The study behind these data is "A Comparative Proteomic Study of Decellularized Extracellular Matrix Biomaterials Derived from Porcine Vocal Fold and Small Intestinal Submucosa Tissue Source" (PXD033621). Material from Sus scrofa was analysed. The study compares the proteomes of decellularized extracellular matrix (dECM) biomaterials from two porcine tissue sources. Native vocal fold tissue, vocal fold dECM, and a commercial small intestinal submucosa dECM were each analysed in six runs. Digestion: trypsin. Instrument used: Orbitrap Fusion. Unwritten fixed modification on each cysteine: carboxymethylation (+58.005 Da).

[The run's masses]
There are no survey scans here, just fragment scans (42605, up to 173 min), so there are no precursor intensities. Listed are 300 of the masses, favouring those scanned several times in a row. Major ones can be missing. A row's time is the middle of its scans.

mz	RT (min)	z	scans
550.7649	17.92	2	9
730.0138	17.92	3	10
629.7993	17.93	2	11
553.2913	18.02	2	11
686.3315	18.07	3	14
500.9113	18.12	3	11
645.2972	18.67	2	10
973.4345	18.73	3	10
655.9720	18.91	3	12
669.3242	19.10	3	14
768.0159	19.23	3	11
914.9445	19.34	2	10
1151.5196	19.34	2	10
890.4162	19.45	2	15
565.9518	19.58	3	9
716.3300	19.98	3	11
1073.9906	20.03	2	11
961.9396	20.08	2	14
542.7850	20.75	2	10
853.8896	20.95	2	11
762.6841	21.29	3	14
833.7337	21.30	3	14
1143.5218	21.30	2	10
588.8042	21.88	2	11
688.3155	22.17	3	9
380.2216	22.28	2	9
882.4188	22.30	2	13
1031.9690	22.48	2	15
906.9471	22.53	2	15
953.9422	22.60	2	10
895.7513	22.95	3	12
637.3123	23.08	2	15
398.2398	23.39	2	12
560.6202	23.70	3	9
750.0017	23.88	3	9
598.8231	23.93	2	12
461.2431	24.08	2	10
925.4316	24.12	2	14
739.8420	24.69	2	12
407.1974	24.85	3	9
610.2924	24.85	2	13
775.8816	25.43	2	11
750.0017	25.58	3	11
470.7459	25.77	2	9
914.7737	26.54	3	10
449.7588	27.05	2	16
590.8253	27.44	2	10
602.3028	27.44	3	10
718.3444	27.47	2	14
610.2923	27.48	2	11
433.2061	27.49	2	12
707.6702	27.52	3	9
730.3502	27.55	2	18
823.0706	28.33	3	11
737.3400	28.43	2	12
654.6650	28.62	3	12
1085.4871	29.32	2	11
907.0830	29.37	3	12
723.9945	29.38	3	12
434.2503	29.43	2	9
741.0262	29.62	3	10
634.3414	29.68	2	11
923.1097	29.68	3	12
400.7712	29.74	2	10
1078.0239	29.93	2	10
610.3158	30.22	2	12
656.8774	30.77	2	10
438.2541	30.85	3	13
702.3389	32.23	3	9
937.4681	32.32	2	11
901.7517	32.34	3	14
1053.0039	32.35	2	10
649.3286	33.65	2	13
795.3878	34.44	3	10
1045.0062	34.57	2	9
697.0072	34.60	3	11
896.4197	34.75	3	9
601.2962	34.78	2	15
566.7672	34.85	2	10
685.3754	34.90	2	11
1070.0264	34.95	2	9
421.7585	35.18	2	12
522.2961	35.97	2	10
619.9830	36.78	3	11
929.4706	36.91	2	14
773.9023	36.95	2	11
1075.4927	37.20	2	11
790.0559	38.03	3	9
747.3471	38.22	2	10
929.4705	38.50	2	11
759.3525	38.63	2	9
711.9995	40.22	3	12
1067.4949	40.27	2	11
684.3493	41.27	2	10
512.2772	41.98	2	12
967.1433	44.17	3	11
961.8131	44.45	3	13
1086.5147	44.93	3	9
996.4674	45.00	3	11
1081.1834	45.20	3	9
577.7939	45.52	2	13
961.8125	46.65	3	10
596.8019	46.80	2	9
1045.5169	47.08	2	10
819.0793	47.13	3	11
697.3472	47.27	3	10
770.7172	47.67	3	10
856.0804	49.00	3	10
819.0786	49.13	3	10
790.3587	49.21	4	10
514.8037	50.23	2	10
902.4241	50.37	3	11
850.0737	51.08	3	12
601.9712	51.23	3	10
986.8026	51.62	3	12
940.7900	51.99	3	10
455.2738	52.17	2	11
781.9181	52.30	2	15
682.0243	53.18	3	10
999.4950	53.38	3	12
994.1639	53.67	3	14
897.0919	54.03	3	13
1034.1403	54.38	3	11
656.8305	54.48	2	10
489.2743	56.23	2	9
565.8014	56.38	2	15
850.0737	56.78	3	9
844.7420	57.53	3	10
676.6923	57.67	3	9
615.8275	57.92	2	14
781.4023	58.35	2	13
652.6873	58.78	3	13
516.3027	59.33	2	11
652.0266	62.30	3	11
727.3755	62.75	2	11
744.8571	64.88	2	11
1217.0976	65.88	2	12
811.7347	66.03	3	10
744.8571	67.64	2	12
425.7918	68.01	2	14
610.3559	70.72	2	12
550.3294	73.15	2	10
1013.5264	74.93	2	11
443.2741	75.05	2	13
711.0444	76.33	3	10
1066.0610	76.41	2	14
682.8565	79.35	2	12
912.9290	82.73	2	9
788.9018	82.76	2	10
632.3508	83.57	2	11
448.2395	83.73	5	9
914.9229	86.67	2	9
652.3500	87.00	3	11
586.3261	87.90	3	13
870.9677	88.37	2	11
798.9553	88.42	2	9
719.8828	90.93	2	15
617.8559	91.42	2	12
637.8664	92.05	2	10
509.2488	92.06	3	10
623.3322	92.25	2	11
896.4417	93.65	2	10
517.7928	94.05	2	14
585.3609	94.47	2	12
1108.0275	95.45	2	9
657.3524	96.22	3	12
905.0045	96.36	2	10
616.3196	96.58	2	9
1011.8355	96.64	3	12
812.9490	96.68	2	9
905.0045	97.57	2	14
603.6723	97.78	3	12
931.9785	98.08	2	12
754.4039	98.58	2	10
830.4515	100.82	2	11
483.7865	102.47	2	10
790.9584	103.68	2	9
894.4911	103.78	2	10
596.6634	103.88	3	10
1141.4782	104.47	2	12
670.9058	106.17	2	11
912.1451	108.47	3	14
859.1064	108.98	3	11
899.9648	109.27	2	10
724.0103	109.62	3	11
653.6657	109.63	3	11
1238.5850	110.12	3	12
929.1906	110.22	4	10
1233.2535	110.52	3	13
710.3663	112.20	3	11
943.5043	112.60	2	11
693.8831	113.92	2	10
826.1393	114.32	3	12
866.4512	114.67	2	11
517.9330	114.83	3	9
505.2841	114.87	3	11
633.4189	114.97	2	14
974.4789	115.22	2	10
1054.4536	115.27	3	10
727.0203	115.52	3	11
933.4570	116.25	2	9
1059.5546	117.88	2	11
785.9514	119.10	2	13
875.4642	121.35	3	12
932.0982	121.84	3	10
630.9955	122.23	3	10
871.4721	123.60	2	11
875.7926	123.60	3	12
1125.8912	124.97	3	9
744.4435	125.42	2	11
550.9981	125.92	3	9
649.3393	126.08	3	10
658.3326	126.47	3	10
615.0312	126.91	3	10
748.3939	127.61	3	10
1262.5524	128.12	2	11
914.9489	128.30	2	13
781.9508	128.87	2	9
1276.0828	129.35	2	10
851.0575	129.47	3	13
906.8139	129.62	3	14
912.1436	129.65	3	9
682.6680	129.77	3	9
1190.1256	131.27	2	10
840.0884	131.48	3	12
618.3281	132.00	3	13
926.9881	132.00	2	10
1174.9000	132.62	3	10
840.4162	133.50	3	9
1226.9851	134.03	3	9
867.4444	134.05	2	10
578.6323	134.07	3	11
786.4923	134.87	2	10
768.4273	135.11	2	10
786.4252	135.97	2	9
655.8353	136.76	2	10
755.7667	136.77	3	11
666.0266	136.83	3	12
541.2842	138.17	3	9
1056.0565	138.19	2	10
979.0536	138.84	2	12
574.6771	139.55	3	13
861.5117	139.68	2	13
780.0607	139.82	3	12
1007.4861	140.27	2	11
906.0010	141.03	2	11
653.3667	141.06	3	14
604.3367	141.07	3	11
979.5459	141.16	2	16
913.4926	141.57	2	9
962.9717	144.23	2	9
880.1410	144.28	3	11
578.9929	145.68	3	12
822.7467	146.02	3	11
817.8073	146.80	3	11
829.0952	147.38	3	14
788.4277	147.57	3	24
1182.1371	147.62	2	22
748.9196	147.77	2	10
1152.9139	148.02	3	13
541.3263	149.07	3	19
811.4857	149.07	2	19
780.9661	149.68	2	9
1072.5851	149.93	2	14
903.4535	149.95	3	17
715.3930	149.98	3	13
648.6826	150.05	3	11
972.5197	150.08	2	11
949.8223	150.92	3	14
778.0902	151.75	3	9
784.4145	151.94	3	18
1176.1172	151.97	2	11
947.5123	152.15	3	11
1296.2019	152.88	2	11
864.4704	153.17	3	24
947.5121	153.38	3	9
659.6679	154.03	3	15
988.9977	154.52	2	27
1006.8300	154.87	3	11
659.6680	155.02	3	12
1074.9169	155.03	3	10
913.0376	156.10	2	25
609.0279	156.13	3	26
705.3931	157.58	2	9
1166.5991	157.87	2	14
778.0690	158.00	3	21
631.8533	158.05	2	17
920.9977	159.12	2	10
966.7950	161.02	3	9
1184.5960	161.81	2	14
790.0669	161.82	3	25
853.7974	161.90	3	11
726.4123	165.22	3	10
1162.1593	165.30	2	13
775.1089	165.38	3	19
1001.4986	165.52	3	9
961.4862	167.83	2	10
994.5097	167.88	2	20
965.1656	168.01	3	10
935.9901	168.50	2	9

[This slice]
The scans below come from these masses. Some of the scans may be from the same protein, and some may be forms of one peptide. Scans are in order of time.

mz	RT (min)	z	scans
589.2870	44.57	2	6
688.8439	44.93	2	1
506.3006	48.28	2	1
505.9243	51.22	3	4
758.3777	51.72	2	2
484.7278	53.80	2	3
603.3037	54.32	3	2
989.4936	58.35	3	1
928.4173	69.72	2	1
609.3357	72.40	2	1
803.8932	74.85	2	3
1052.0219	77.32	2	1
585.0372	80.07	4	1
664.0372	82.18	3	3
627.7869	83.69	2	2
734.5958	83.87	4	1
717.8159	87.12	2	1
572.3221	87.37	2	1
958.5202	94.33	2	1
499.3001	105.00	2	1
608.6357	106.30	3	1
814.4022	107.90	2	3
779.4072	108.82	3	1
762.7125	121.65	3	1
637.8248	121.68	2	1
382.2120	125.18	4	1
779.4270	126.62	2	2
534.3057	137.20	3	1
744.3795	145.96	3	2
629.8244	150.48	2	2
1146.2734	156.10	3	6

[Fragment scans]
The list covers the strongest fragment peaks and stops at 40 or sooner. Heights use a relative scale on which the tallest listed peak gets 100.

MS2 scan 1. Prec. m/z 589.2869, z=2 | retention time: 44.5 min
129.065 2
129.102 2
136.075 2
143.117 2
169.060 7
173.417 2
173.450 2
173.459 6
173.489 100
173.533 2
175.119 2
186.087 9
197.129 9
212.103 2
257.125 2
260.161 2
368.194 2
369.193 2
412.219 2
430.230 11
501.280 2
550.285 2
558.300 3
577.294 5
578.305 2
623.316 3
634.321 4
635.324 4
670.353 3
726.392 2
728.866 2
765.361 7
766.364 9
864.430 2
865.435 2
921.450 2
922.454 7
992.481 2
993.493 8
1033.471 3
Suggested sequence: no confident match

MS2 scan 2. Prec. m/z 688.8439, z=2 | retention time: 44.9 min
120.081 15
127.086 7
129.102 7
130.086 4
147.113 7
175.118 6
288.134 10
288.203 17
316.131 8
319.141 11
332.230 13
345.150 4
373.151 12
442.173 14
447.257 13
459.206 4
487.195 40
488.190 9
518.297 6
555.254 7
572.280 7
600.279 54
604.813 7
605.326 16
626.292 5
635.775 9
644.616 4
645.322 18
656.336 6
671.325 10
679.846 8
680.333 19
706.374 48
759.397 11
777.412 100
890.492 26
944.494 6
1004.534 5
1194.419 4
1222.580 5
Suggested sequence: (-17.03)-QGFGNIATSADGKK
Confidence: confident, 99%
From: Fibrinogen beta chain (A0A480TMT6)
Peak identities:
147.113: y1
332.230: y3
447.257: y4
518.297: y5
605.326: y6
706.374: y7
777.412: y8
890.492: y9
1004.534: y10
604.813: y12²⁺
316.131: b3
373.151: b4
487.195: b5
600.279: b6
129.102: y1-H2O
130.086: y1-NH3
759.397: y8-H2O
288.134: a3
572.280: a6
679.846: precursor-H2O²⁺
680.333: precursor-NH3²⁺
319.141: int(FGN)
120.081: imm. F

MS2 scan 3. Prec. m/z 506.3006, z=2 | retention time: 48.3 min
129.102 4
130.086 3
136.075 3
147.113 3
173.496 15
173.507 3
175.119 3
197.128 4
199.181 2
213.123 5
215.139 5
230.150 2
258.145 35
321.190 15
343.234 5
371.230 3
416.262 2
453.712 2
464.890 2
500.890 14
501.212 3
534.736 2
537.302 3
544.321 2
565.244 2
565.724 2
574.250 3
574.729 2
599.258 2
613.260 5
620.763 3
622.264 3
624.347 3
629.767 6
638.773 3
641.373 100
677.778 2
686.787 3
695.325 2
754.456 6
Suggested sequence: SGLIPQQIR
Confidence: confident, 99%
From: Vigilin (A0A8D1FML4)
Peak identities:
175.119: y1
416.262: y3
544.321: y4
641.373: y5
321.190: y5²⁺
754.456: y6
258.145: b3
371.230: b4
624.347: y5-NH3
230.150: a3
343.234: a4

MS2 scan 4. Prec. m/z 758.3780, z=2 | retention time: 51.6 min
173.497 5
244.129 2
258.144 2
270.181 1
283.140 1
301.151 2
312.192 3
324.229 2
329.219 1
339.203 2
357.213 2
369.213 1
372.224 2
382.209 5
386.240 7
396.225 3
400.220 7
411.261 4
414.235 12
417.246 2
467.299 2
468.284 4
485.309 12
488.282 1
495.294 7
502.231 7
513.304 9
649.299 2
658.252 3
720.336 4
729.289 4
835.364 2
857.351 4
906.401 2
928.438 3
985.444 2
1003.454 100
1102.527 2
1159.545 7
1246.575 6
Suggested sequence: VGLSGVPADACAAAQK
Confidence: confident, 99%
From: N-acylneuraminate cytidylyltransferase (CMAS, A0A4X1VF31)
Peak identities:
417.246: y4
488.282: y5
649.299: y6
720.336: y7
835.364: y8
906.401: y9
1003.454: y10
502.231: y10²⁺
1102.527: y11
1159.545: y12
1246.575: y13
270.181: b3
357.213: b4
414.235: b5
513.304: b6
258.144: y2-NH3
400.220: y4-NH3
985.444: y10-H2O
339.203: b4-H2O
396.225: b5-H2O
495.294: b6-H2O
329.219: a4
386.240: a5
485.309: a6
244.129: int(SGV)

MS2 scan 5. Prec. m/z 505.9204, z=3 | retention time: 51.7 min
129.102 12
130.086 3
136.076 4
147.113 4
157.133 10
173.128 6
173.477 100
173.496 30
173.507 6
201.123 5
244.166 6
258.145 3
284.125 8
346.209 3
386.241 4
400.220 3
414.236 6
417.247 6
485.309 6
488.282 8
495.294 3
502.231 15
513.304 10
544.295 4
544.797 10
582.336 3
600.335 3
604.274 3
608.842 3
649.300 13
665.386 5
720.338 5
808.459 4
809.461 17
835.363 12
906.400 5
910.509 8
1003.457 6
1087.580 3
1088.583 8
The same neutral mass as scan 4, in a different charge state and at about the same time. Recurring here: that scan's y4, y5, y6, y7, y8, y9, y10 and y10²⁺.
Suggested sequence: VGLSGVPADACAAAQK
Confidence: confident, 99%
From: N-acylneuraminate cytidylyltransferase (CMAS, A0A4X1VF31)
Peak identities:
147.113: y1
346.209: y3
417.247: y4
488.282: y5
649.300: y6
720.338: y7
835.363: y8
906.400: y9
1003.457: y10
502.231: y10²⁺
414.236: b5
513.304: b6
130.086: y1-NH3
258.145: y2-NH3
400.220: y4-NH3
495.294: b6-H2O
129.102: a2
386.241: a5
485.309: a6
284.125: int(PAD)

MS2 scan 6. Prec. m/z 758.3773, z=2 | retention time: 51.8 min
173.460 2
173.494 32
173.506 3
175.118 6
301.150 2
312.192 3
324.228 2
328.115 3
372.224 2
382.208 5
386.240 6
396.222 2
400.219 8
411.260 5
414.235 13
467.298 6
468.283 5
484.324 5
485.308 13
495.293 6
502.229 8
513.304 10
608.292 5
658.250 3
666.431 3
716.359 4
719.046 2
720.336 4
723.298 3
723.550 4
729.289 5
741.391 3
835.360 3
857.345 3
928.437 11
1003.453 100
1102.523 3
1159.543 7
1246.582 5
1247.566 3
The same neutral mass as scan 5, in a different charge state and at about the same time. Recurring here: that scan's b5, b6, y7, y8, y10 and y10²⁺.
Suggested sequence: VGLSGVPADACAAAQK
Confidence: fairly confident, 90%
From: N-acylneuraminate cytidylyltransferase (CMAS, A0A4X1VF31)
Peak identities:
720.336: y7
835.360: y8
1003.453: y10
502.229: y10²⁺
1102.523: y11
1159.543: y12
1246.582: y13
414.235: b5
513.304: b6
400.219: y4-NH3
396.222: b5-H2O
495.293: b6-H2O
386.240: a5
485.308: a6

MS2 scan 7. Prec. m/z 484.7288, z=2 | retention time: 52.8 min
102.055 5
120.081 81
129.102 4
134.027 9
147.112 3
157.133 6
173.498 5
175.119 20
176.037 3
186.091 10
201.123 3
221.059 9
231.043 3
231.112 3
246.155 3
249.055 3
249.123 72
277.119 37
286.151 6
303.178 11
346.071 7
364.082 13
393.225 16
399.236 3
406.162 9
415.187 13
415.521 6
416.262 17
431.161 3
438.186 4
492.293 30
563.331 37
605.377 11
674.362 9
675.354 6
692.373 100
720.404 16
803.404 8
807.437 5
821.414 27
Suggested sequence: CSDIVFAR
Confidence: confident, 99%
From: Programmed cell death 6-interacting protein (PDCD6IP, A0A8D0Q6H0)
Peak identities:
175.119: y1
246.155: y2
393.225: y3
492.293: y4
605.377: y5
720.404: y6
807.437: y7
249.055: b2
364.082: b3
231.043: b2-H2O
346.071: b3-H2O
134.027: a1
221.059: a2
120.081: imm. F
Another precursor seems to contribute: FEEFLQR, charge 2, m/z 484.75; its peaks: b2 277.119, y2 303.178, b3 406.162, y3 416.262, y4 563.331, y5 692.373, y6 821.414

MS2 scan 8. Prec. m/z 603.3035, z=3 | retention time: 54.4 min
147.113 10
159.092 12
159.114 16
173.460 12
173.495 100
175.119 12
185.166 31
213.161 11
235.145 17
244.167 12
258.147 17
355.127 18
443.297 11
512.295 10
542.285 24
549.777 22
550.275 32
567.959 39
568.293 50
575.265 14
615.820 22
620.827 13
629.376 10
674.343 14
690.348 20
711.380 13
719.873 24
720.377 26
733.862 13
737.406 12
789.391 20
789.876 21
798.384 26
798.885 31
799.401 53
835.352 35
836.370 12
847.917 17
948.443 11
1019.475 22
Suggested sequence: IVESPDISKDEDYLGK
Confidence: fairly confident, 90%
From: SEC23-interacting protein (A0A8D1PM02)
Peak identities:
147.113: y1
159.114: y3²⁺
690.348: y12²⁺
733.862: y13²⁺
798.384: y14²⁺
847.917: y15²⁺
213.161: b2
789.391: y14-H2O²⁺
789.876: y14-NH3²⁺
185.166: a2
798.885: y14²⁺ M+1

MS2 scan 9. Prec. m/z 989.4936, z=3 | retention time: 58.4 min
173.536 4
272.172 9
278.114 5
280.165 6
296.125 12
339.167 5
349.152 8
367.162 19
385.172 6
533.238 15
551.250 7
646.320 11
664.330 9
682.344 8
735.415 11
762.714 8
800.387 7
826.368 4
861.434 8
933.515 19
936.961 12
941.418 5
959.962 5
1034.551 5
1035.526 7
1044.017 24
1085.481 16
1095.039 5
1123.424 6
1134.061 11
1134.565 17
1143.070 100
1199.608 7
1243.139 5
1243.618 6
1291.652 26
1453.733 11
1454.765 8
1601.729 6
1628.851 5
Suggested sequence: EPSAPSIPTPAYQSSPAGGHTPTPPTPAPR
Confidence: fairly confident, 90%
From: Programmed cell death 6-interacting protein (PDCD6IP, A0A8D0Q6H0)
Peak identities:
272.172: y2
735.415: y7
933.515: y9
1034.551: y10
959.962: y19²⁺
1044.017: y21²⁺
1143.070: y23²⁺
1199.608: y24²⁺
1243.139: y25²⁺
1291.652: y26²⁺
385.172: b4
682.344: b7
1134.061: y23-H2O²⁺
1134.565: y23-NH3²⁺
296.125: b3-H2O
367.162: b4-H2O
551.250: b6-H2O
664.330: b7-H2O

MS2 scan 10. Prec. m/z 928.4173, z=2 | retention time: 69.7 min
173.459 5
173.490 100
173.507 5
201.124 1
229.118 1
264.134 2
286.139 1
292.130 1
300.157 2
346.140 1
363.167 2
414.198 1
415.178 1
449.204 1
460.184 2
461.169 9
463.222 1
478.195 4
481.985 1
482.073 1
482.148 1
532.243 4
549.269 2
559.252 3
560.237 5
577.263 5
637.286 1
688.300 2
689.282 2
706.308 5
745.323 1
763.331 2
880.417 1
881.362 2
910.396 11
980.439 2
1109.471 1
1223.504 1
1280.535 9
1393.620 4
Suggested sequence: EVAYLGNEVSDEECLK
Confidence: fairly confident, 90%
From: N-acylneuraminate cytidylyltransferase (CMAS, A0A4X1VF31)
Peak identities:
881.362: y7
980.439: y8
1109.471: y9
1223.504: y10
1280.535: y11
1393.620: y12
229.118: b2
300.157: b3
463.222: b4
532.243: y4-H2O
688.300: y12-H2O²⁺
201.124: a2

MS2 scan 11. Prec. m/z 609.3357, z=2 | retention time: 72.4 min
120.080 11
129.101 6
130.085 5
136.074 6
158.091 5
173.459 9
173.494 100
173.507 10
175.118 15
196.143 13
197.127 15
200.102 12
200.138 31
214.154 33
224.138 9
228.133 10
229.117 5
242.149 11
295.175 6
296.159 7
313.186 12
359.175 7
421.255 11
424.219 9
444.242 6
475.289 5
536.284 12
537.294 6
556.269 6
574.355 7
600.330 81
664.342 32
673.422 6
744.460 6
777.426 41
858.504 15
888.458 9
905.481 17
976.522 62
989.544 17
Suggested sequence: QIAQLQDFVR
Confidence: confident, 99%
From: Syntaxin-5 (STX5, A0A4X1VLE6)
Peak identities:
175.118: y1
421.255: y3
536.284: y4
664.342: y5
777.426: y6
905.481: y7
976.522: y8
242.149: b2
313.186: b3
158.091: y1-NH3
888.458: y7-NH3
444.242: y7-H2O²⁺
224.138: b2-H2O
295.175: b3-H2O
296.159: b3-NH3
424.219: b4-NH3
537.294: b5-NH3
214.154: a2
600.330: precursor-H2O²⁺
200.102: int(AQ)
120.080: imm. F

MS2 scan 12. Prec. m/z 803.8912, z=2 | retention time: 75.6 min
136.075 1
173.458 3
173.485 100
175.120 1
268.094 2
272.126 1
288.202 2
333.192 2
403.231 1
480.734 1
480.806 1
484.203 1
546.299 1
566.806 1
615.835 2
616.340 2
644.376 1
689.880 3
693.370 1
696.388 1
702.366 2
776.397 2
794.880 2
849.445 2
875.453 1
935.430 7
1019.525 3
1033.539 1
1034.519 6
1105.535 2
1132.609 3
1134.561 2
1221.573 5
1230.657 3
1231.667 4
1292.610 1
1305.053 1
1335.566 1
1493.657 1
Suggested sequence: VGASASDGSVCVLDLR
Confidence: fairly confident, 90%
From: F-box-like/WD repeat-containing protein TBL1XR1 (A0A4X1V1Q3)
Peak identities:
175.120: y1
288.202: y2
403.231: y3
776.397: y6
875.453: y7
1019.525: y9
1134.561: y10
1221.573: y11
1292.610: y12
794.880: precursor-H2O²⁺

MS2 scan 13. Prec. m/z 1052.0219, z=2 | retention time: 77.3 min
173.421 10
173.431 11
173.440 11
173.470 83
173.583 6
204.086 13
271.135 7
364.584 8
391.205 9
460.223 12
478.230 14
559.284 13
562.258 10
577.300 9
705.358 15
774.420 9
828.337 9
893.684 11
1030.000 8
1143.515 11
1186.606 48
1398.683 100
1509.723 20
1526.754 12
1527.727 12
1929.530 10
Suggested sequence: IYNSVQPDPESVVLGTDGGR
Confidence: fairly confident, 90%
From: SEC23-interacting protein (A0A8D1PM02)
Peak identities:
562.258: y6
774.420: y8
1186.606: y12
1398.683: y14
1526.754: y15
391.205: b3
478.230: b4
577.300: b5
705.358: b6
1143.515: b10
1509.723: y15-NH3
460.223: b4-H2O
559.284: b5-H2O

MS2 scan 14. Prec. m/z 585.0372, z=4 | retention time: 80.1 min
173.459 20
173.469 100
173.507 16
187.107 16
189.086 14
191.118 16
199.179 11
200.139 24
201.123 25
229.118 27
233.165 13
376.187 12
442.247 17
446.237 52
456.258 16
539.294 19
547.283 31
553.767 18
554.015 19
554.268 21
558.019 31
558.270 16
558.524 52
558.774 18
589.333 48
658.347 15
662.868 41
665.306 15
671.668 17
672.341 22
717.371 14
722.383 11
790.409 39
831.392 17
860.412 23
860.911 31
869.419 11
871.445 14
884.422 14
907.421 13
Suggested sequence: VEFLPVHWHSSLDGDATGVDR
Confidence: fairly confident, 90%
From: SEC23-interacting protein (A0A8D1PM02)
Peak identities:
446.237: y4
547.283: y5
665.306: y13²⁺
229.118: b2
376.187: b3
860.412: b15²⁺
201.123: a2
860.911: b15²⁺ M+1

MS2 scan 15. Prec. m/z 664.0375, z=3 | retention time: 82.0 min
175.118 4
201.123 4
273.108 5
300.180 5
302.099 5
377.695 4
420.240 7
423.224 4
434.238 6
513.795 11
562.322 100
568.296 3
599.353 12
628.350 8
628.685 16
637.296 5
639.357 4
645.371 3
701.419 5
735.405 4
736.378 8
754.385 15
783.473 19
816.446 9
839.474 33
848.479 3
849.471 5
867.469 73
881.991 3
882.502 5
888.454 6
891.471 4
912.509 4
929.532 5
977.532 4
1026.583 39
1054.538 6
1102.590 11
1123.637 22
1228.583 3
Suggested sequence: VEGRPGASLPPLDLQALEK
Confidence: fairly confident, 90%
From: Pyruvate carboxylase (A0A8D1FAS8)
Peak identities:
701.419: y6
816.446: y7
929.532: y8
1026.583: y9
513.795: y9²⁺
1123.637: y10
562.322: y10²⁺
754.385: b8
377.695: b8²⁺
867.469: b9
434.238: b9²⁺
912.509: y8-NH3
736.378: b8-H2O
201.123: a2
839.474: a9
423.224: int(PPLD)

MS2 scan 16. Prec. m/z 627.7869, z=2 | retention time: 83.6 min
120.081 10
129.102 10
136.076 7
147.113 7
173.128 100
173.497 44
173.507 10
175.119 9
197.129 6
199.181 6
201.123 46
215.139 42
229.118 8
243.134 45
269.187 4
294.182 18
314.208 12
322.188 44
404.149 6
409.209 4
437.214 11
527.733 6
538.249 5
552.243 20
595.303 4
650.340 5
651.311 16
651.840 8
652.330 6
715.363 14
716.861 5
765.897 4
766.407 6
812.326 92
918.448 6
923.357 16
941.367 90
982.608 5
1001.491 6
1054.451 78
Suggested sequence: SIIECVDDFR
Confidence: confident, 99%
From: SEC23-interacting protein (A0A8D1PM02)
Peak identities:
175.119: y1
322.188: y2
437.214: y3
552.243: y4
651.311: y5
812.326: y6
941.367: y7
1054.451: y8
527.733: y8²⁺
201.123: b2
314.208: b3
923.357: y7-H2O
173.128: a2
215.139: int(IE-CO)
243.134: int(IE)
404.149: int(IEC)
120.081: imm. F

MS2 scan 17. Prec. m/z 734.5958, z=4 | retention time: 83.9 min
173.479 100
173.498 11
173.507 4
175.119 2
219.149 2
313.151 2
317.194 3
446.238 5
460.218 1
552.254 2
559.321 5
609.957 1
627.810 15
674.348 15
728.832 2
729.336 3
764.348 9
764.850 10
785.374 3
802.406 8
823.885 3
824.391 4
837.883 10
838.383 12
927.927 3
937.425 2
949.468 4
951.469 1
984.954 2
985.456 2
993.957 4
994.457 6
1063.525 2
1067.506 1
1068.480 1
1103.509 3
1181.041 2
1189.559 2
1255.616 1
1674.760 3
Suggested sequence: FVQDAHELYHSEAFPTNFQDLEAAR
Confidence: confident, 99%
From: Alpha-1-antichymotrypsin 2 (SERPINA3-2, A0A8D1FDI9)
Peak identities:
175.119: y1
317.194: y3
446.238: y4
559.321: y5
674.348: y6
802.406: y7
949.468: y8
1063.525: y9
1103.509: b9
728.832: b12²⁺
764.348: b13²⁺
1674.760: b14
837.883: b14²⁺
993.957: b17²⁺
785.374: y7-NH3
927.927: b16-H2O²⁺
984.954: b17-H2O²⁺
219.149: a2
313.151: int(PTN)
460.218: int(FPTN)
764.850: b13²⁺ M+1
838.383: b14²⁺ M+1
985.456: b17-H2O²⁺ M+1
994.457: b17²⁺ M+1

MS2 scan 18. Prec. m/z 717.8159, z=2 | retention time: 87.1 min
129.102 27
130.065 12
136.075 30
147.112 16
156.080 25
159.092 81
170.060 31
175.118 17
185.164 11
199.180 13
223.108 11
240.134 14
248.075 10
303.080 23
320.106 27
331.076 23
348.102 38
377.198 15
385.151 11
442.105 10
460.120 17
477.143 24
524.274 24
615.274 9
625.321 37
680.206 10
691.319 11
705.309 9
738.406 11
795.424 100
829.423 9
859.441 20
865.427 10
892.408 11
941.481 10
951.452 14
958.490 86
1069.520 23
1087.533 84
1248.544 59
Suggested sequence: WCEYGLTFTEK
Confidence: confident, 99%
From: Non-selective voltage-gated ion channel VDAC2 (VDAC2, Q9MZ15)
Peak identities:
147.112: y1
377.198: y3
524.274: y4
625.321: y5
738.406: y6
795.424: y7
958.490: y8
1087.533: y9
1248.544: y10
348.102: b2
477.143: b3
129.102: y1-H2O
1069.520: y9-H2O
320.106: a2
136.075: imm. Y
159.092: imm. W

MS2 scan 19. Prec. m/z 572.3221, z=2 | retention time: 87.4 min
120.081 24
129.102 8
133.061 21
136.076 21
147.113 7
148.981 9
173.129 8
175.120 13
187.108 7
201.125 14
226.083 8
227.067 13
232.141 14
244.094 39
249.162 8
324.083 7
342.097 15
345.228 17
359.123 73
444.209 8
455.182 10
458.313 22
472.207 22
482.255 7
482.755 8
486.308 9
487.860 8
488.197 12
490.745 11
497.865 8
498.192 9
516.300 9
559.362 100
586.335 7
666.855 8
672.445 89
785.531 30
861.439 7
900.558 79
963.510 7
Suggested sequence: DQDLITIIGR
Confidence: confident, 99%
From: Vigilin (A0A8D1FML4)
Peak identities:
175.120: y1
232.141: y2
345.228: y3
458.313: y4
559.362: y5
672.445: y6
785.531: y7
900.558: y8
244.094: b2
359.123: b3
472.207: b4
226.083: b2-H2O
227.067: b2-NH3
342.097: b3-NH3
455.182: b4-NH3
444.209: a4

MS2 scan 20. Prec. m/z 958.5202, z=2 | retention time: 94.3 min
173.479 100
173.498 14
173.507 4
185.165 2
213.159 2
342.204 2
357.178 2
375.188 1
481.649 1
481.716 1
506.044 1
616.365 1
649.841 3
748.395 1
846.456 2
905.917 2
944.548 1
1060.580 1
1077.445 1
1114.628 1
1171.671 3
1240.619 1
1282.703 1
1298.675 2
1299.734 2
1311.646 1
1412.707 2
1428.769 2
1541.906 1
Suggested sequence: STSVIEQGGIQTVDQLIK
Confidence: fairly confident, 90%
From: Programmed cell death 6-interacting protein (PDCD6IP, A0A8D0Q6H0)
Peak identities:
616.365: y5
944.548: y8
1114.628: y10
1171.671: y11
1299.734: y12
1428.769: y13
375.188: b4
1282.703: y12-NH3
357.178: b4-H2O

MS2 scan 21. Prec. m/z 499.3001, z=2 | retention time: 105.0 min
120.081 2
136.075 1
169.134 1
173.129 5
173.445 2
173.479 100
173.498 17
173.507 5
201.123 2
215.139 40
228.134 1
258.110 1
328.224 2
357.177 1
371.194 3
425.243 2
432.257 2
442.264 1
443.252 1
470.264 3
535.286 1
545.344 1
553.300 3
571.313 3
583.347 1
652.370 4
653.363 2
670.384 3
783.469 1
Suggested sequence: TVLEQVLPV
Confidence: confident, 99%
From: DnaJ heat shock protein family (Hsp40) member B1 (DNAJB1, A0A8D1B774)
Peak identities:
215.139: y2
328.224: y3
201.123: b2
443.252: b4
571.313: b5
670.384: b6
783.469: b7
425.243: b4-H2O
553.300: b5-H2O
652.370: b6-H2O
653.363: b6-NH3
173.129: a2
357.177: int(EQV)
371.194: int(LEQ)
470.264: int(VLEQ)

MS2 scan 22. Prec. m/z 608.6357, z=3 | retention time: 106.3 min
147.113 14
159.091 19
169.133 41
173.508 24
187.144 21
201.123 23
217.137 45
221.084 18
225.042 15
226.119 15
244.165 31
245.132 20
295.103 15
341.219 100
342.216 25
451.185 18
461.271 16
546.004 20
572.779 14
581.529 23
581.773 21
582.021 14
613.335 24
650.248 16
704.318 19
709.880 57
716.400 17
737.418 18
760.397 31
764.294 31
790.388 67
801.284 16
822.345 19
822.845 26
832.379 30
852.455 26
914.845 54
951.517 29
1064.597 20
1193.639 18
Suggested sequence: LMCPQEIVDYIADKK
Confidence: confident, 99%
From: Acyl carrier protein (A0A8D1WW27)
Peak identities:
147.113: y1
461.271: y4
737.418: y6
852.455: y7
951.517: y8
1064.597: y9
1193.639: y10
709.880: y12²⁺
790.388: y13²⁺
245.132: b2
217.137: a2

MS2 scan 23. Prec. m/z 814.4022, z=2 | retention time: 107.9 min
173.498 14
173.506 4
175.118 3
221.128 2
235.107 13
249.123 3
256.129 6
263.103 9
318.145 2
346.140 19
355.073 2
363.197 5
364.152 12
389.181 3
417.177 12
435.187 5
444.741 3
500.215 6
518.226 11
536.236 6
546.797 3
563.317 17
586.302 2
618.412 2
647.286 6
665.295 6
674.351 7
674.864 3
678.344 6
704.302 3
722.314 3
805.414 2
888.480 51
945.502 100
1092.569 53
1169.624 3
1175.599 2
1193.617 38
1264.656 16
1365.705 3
Suggested sequence: DFTATFGPLDSLSTR
Confidence: confident, 99%
From: Pyruvate carboxylase (A0A8D1FAS8)
Peak identities:
175.118: y1
363.197: y3
563.317: y5
678.344: y6
888.480: y8
444.741: y8²⁺
945.502: y9
1092.569: y10
1193.617: y11
1264.656: y12
1365.705: y13
263.103: b2
364.152: b3
435.187: b4
536.236: b5
1175.599: y11-H2O
674.351: y13-H2O²⁺
346.140: b3-H2O
417.177: b4-H2O
518.226: b5-H2O
665.295: b6-H2O
722.314: b7-H2O
235.107: a2
221.128: int(FT-CO)
249.123: int(FT)

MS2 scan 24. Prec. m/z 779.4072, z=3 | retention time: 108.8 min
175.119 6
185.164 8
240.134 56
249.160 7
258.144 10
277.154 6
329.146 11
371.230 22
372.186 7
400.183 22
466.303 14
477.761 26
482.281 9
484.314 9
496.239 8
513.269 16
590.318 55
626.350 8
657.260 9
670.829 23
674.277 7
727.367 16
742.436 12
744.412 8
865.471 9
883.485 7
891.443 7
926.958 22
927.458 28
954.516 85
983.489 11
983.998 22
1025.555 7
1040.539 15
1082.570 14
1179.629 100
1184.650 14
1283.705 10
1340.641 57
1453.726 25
Suggested sequence: GTVLLADNVICPGAPDFLAHVR
Confidence: confident, 99%
From: Catechol O-methyltransferase (A0A8D1T9I2)
Peak identities:
175.119: y1
482.281: y4
742.436: y6
954.516: y8
477.761: y8²⁺
1025.555: y9
1082.570: y10
1179.629: y11
590.318: y11²⁺
1340.641: y12
670.829: y12²⁺
1453.726: y13
727.367: y13²⁺
891.443: y16²⁺
926.958: y17²⁺
983.489: y18²⁺
258.144: b3
371.230: b4
484.314: b5
883.485: b9
240.134: b3-H2O
466.303: b5-H2O
865.471: b9-H2O
329.146: int(DNV)
400.183: int(ADNV)
927.458: y17²⁺ M+1
983.998: y18²⁺ M+1

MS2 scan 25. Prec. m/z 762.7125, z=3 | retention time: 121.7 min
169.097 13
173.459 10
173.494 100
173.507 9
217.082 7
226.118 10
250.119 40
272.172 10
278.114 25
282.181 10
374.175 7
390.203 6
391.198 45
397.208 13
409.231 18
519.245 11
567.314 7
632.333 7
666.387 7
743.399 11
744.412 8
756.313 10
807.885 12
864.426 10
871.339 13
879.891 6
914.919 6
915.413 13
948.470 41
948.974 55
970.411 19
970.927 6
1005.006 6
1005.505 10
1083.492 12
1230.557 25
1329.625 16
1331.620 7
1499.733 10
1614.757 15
Suggested sequence: NYLPAIN(+0.98)GIVFLVDCADHPR
Confidence: confident, 98%
From: Small COPII coat GTPase SAR1A (SAR1A, Q52NJ3)
Peak identities:
272.172: y2
409.231: y3
756.313: y6
871.339: y7
970.411: y8
1083.492: y9
1230.557: y10
1329.625: y11
1499.733: y13
1614.757: y14
807.885: y14²⁺
864.426: y15²⁺
948.470: y17²⁺
1005.006: y18²⁺
278.114: b2
391.198: b3
374.175: b3-NH3
250.119: a2
169.097: int(PA)
282.181: int(LPA)
397.208: int(PAIN(+0.98))
567.314: int(PAIN(+0.98)GI)
948.974: y17²⁺ M+1
1005.505: y18²⁺ M+1

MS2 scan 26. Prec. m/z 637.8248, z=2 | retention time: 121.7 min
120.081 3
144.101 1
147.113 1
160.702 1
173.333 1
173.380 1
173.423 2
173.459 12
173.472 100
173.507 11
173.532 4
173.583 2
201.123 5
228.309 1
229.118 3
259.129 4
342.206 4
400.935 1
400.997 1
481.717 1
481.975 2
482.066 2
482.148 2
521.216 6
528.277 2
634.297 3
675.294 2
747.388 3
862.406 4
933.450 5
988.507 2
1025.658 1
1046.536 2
Suggested sequence: DLLADLIGCQR
Confidence: confident, 99%
From: Serine/threonine-protein kinase PRP4 homolog (A0A4X1SNC9)
Peak identities:
521.216: y4
634.297: y5
747.388: y6
862.406: y7
933.450: y8
1046.536: y9
229.118: b2
342.206: b3
201.123: a2

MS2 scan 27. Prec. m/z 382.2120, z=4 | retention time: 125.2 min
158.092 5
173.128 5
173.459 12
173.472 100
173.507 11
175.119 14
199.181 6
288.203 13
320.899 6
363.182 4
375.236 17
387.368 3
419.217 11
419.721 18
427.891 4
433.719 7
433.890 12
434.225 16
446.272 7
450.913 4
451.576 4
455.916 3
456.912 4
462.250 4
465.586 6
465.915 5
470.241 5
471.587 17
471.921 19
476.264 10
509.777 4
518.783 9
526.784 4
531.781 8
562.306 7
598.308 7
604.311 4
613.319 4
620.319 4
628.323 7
Suggested sequence: no reliable match

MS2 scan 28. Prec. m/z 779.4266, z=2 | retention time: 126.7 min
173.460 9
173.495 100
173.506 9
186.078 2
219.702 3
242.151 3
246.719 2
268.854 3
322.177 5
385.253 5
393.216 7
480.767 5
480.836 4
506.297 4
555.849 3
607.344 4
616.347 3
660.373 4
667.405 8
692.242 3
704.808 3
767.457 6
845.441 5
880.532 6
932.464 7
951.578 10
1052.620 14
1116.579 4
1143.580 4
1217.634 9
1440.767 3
Suggested sequence: LAGVTALSCWLPLR
Confidence: fairly confident, 90%
From: Acyl-protein thioesterase 1 (LYPLA1, A0A5G2QNM9)
Peak identities:
385.253: y3
845.441: y6
932.464: y7
1116.579: y9
1217.634: y10
242.151: b3
667.405: y5-NH3

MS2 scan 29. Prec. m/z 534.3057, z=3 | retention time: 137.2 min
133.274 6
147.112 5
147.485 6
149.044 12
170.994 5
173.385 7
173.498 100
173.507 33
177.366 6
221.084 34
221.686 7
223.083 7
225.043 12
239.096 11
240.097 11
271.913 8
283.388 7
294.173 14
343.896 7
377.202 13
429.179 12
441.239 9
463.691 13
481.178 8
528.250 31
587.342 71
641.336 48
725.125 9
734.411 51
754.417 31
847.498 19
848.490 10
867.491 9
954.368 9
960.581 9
Suggested sequence: PVCAVLLLFPITEK
Confidence: confident, 99%
From: Ubiquitin carboxyl-terminal hydrolase isozyme L3 (UCHL3, Q06AB3)
Peak identities:
147.112: y1
377.202: y3
587.342: y5
294.173: y5²⁺
734.411: y6
847.498: y7
960.581: y8
429.179: b4
528.250: b5
641.336: b6
754.417: b7
867.491: b8

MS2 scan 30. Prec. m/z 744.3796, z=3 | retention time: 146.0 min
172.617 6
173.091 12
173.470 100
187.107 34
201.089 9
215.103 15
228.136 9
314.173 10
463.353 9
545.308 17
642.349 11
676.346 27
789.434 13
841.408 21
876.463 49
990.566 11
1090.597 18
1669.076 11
Suggested sequence: DVVEN(+0.98)GEAVVQTLSLMEQLR
Confidence: fairly confident, 85%
From: Glutamine--tRNA ligase (QARS1, A0A8D1LML5)
Peak identities:
545.308: y4
676.346: y5
789.434: y6
876.463: y7
1090.597: y9
215.103: b2
314.173: b3
187.107: a2
173.091: int(EA-CO)
201.089: int(EA)
228.136: int(VQ)

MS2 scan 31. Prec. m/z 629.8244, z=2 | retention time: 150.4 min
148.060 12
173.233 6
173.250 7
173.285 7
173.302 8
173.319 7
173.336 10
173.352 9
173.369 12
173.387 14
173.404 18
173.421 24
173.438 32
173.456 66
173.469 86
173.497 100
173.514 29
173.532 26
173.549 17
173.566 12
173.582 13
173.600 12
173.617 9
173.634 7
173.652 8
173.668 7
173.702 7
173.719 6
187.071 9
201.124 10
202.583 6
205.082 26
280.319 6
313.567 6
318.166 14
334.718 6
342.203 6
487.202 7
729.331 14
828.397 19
Suggested sequence: DLEELEVILGE
Confidence: confident, 99%
From: Regulator of microtubule dynamics protein 3 (A0A480L1A5)
Peak identities:
148.060: y1
205.082: y2
318.166: y3
487.202: b4
729.331: b6
828.397: b7
187.071: y2-H2O
201.124: a2

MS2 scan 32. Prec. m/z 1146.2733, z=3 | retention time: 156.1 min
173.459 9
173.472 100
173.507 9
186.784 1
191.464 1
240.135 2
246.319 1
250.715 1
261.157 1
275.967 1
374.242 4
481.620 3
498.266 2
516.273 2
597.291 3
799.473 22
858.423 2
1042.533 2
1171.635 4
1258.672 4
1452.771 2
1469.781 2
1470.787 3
Suggested sequence: EATTLAN(+0.98)GVLASLNLPAAIEDISGDTVPQSILNK
Confidence: fairly confident, 85%
From: Programmed cell death 6-interacting protein (PDCD6IP, A0A8D0Q6H0)
Peak identities:
261.157: y2
374.242: y3
799.473: y7
1171.635: y11
1258.672: y12
516.273: b5
858.423: b9
1042.533: b11
1469.781: b15
498.266: b5-H2O
1452.771: b15-NH3
240.135: int(PAA)
597.291: int(PAAIED)
1470.787: b15 M+1

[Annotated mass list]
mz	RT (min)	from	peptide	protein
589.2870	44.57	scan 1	unknown	-
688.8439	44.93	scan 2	(-17.03)-QGFGNIATSADGKK	Fibrinogen beta chain (A0A480TMT6)
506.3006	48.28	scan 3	SGLIPQQIR	Vigilin (A0A8D1FML4)
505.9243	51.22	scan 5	VGLSGVPADACAAAQK	CMAS
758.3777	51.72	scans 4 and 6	VGLSGVPADACAAAQK	CMAS
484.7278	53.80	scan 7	CSDIVFAR	PDCD6IP
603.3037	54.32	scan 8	IVESPDISKDEDYLGK	SEC23-interacting protein (A0A8D1PM02)
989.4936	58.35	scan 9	EPSAPSIPTPAYQSSPAGGHTPTPPTPAPR	PDCD6IP
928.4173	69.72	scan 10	EVAYLGNEVSDEECLK	CMAS
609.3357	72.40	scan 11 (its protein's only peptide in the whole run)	QIAQLQDFVR	STX5 (rests on one peptide)
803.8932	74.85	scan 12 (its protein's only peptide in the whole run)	VGASASDGSVCVLDLR	F-box-like/WD repeat-containing protein TBL1XR1 (A0A4X1V1Q3) (rests on one peptide)
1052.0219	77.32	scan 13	IYNSVQPDPESVVLGTDGGR	SEC23-interacting protein (A0A8D1PM02)
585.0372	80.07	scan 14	VEFLPVHWHSSLDGDATGVDR	SEC23-interacting protein (A0A8D1PM02)
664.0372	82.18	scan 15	VEGRPGASLPPLDLQALEK	Pyruvate carboxylase (A0A8D1FAS8)
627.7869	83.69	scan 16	SIIECVDDFR	SEC23-interacting protein (A0A8D1PM02)
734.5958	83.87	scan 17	FVQDAHELYHSEAFPTNFQDLEAAR	SERPINA3-2
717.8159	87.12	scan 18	WCEYGLTFTEK	VDAC2
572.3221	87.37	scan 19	DQDLITIIGR	Vigilin (A0A8D1FML4)
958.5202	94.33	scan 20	STSVIEQGGIQTVDQLIK	PDCD6IP
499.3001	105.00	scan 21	TVLEQVLPV	DNAJB1
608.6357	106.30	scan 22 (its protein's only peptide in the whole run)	LMCPQEIVDYIADKK	Acyl carrier protein (A0A8D1WW27) (rests on one peptide)
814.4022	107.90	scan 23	DFTATFGPLDSLSTR	Pyruvate carboxylase (A0A8D1FAS8)
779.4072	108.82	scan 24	GTVLLADNVICPGAPDFLAHVR	Catechol O-methyltransferase (A0A8D1T9I2)
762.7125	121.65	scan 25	NYLPAIN(+0.98)GIVFLVDCADHPR	SAR1A
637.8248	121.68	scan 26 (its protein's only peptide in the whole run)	DLLADLIGCQR	Serine/threonine-protein kinase PRP4 homolog (A0A4X1SNC9) (rests on one peptide)
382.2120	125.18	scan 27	unknown	-
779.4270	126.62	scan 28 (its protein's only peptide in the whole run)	LAGVTALSCWLPLR	LYPLA1 (rests on one peptide)
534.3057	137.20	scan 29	PVCAVLLLFPITEK	UCHL3
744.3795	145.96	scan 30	DVVEN(+0.98)GEAVVQTLSLMEQLR	QARS1
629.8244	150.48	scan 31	DLEELEVILGE	Regulator of microtubule dynamics protein 3 (A0A480L1A5)
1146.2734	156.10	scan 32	EATTLAN(+0.98)GVLASLNLPAAIEDISGDTVPQSILNK	PDCD6IP

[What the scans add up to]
- Scans 3 and 19: 2 peptides of Vigilin (A0A8D1FML4). These scans cover residues 70-78 and 823-832 of its 1354 residues.
- Scans 4, 5, 6 and 10: 2 peptides of N-acylneuraminate cytidylyltransferase (CMAS, A0A4X1VF31). These scans cover residues 423-438 and 440-455 of its 542 residues.
- Scans 7, 9, 20 and 32: 4 peptides of Programmed cell death 6-interacting protein (PDCD6IP, A0A8D0Q6H0). These scans cover residues 392-443, 696-703 and 721-750 of its 885 residues.
- Scans 8, 13, 14 and 16: 4 peptides of SEC23-interacting protein (A0A8D1PM02). These scans cover residues 303-322, 467-476, 499-519 and 929-944 of its 1006 residues.
- Scans 15 and 23: 2 peptides of Pyruvate carboxylase (A0A8D1FAS8). These scans cover residues 1019-1037 and 1067-1081 of its 1223 residues.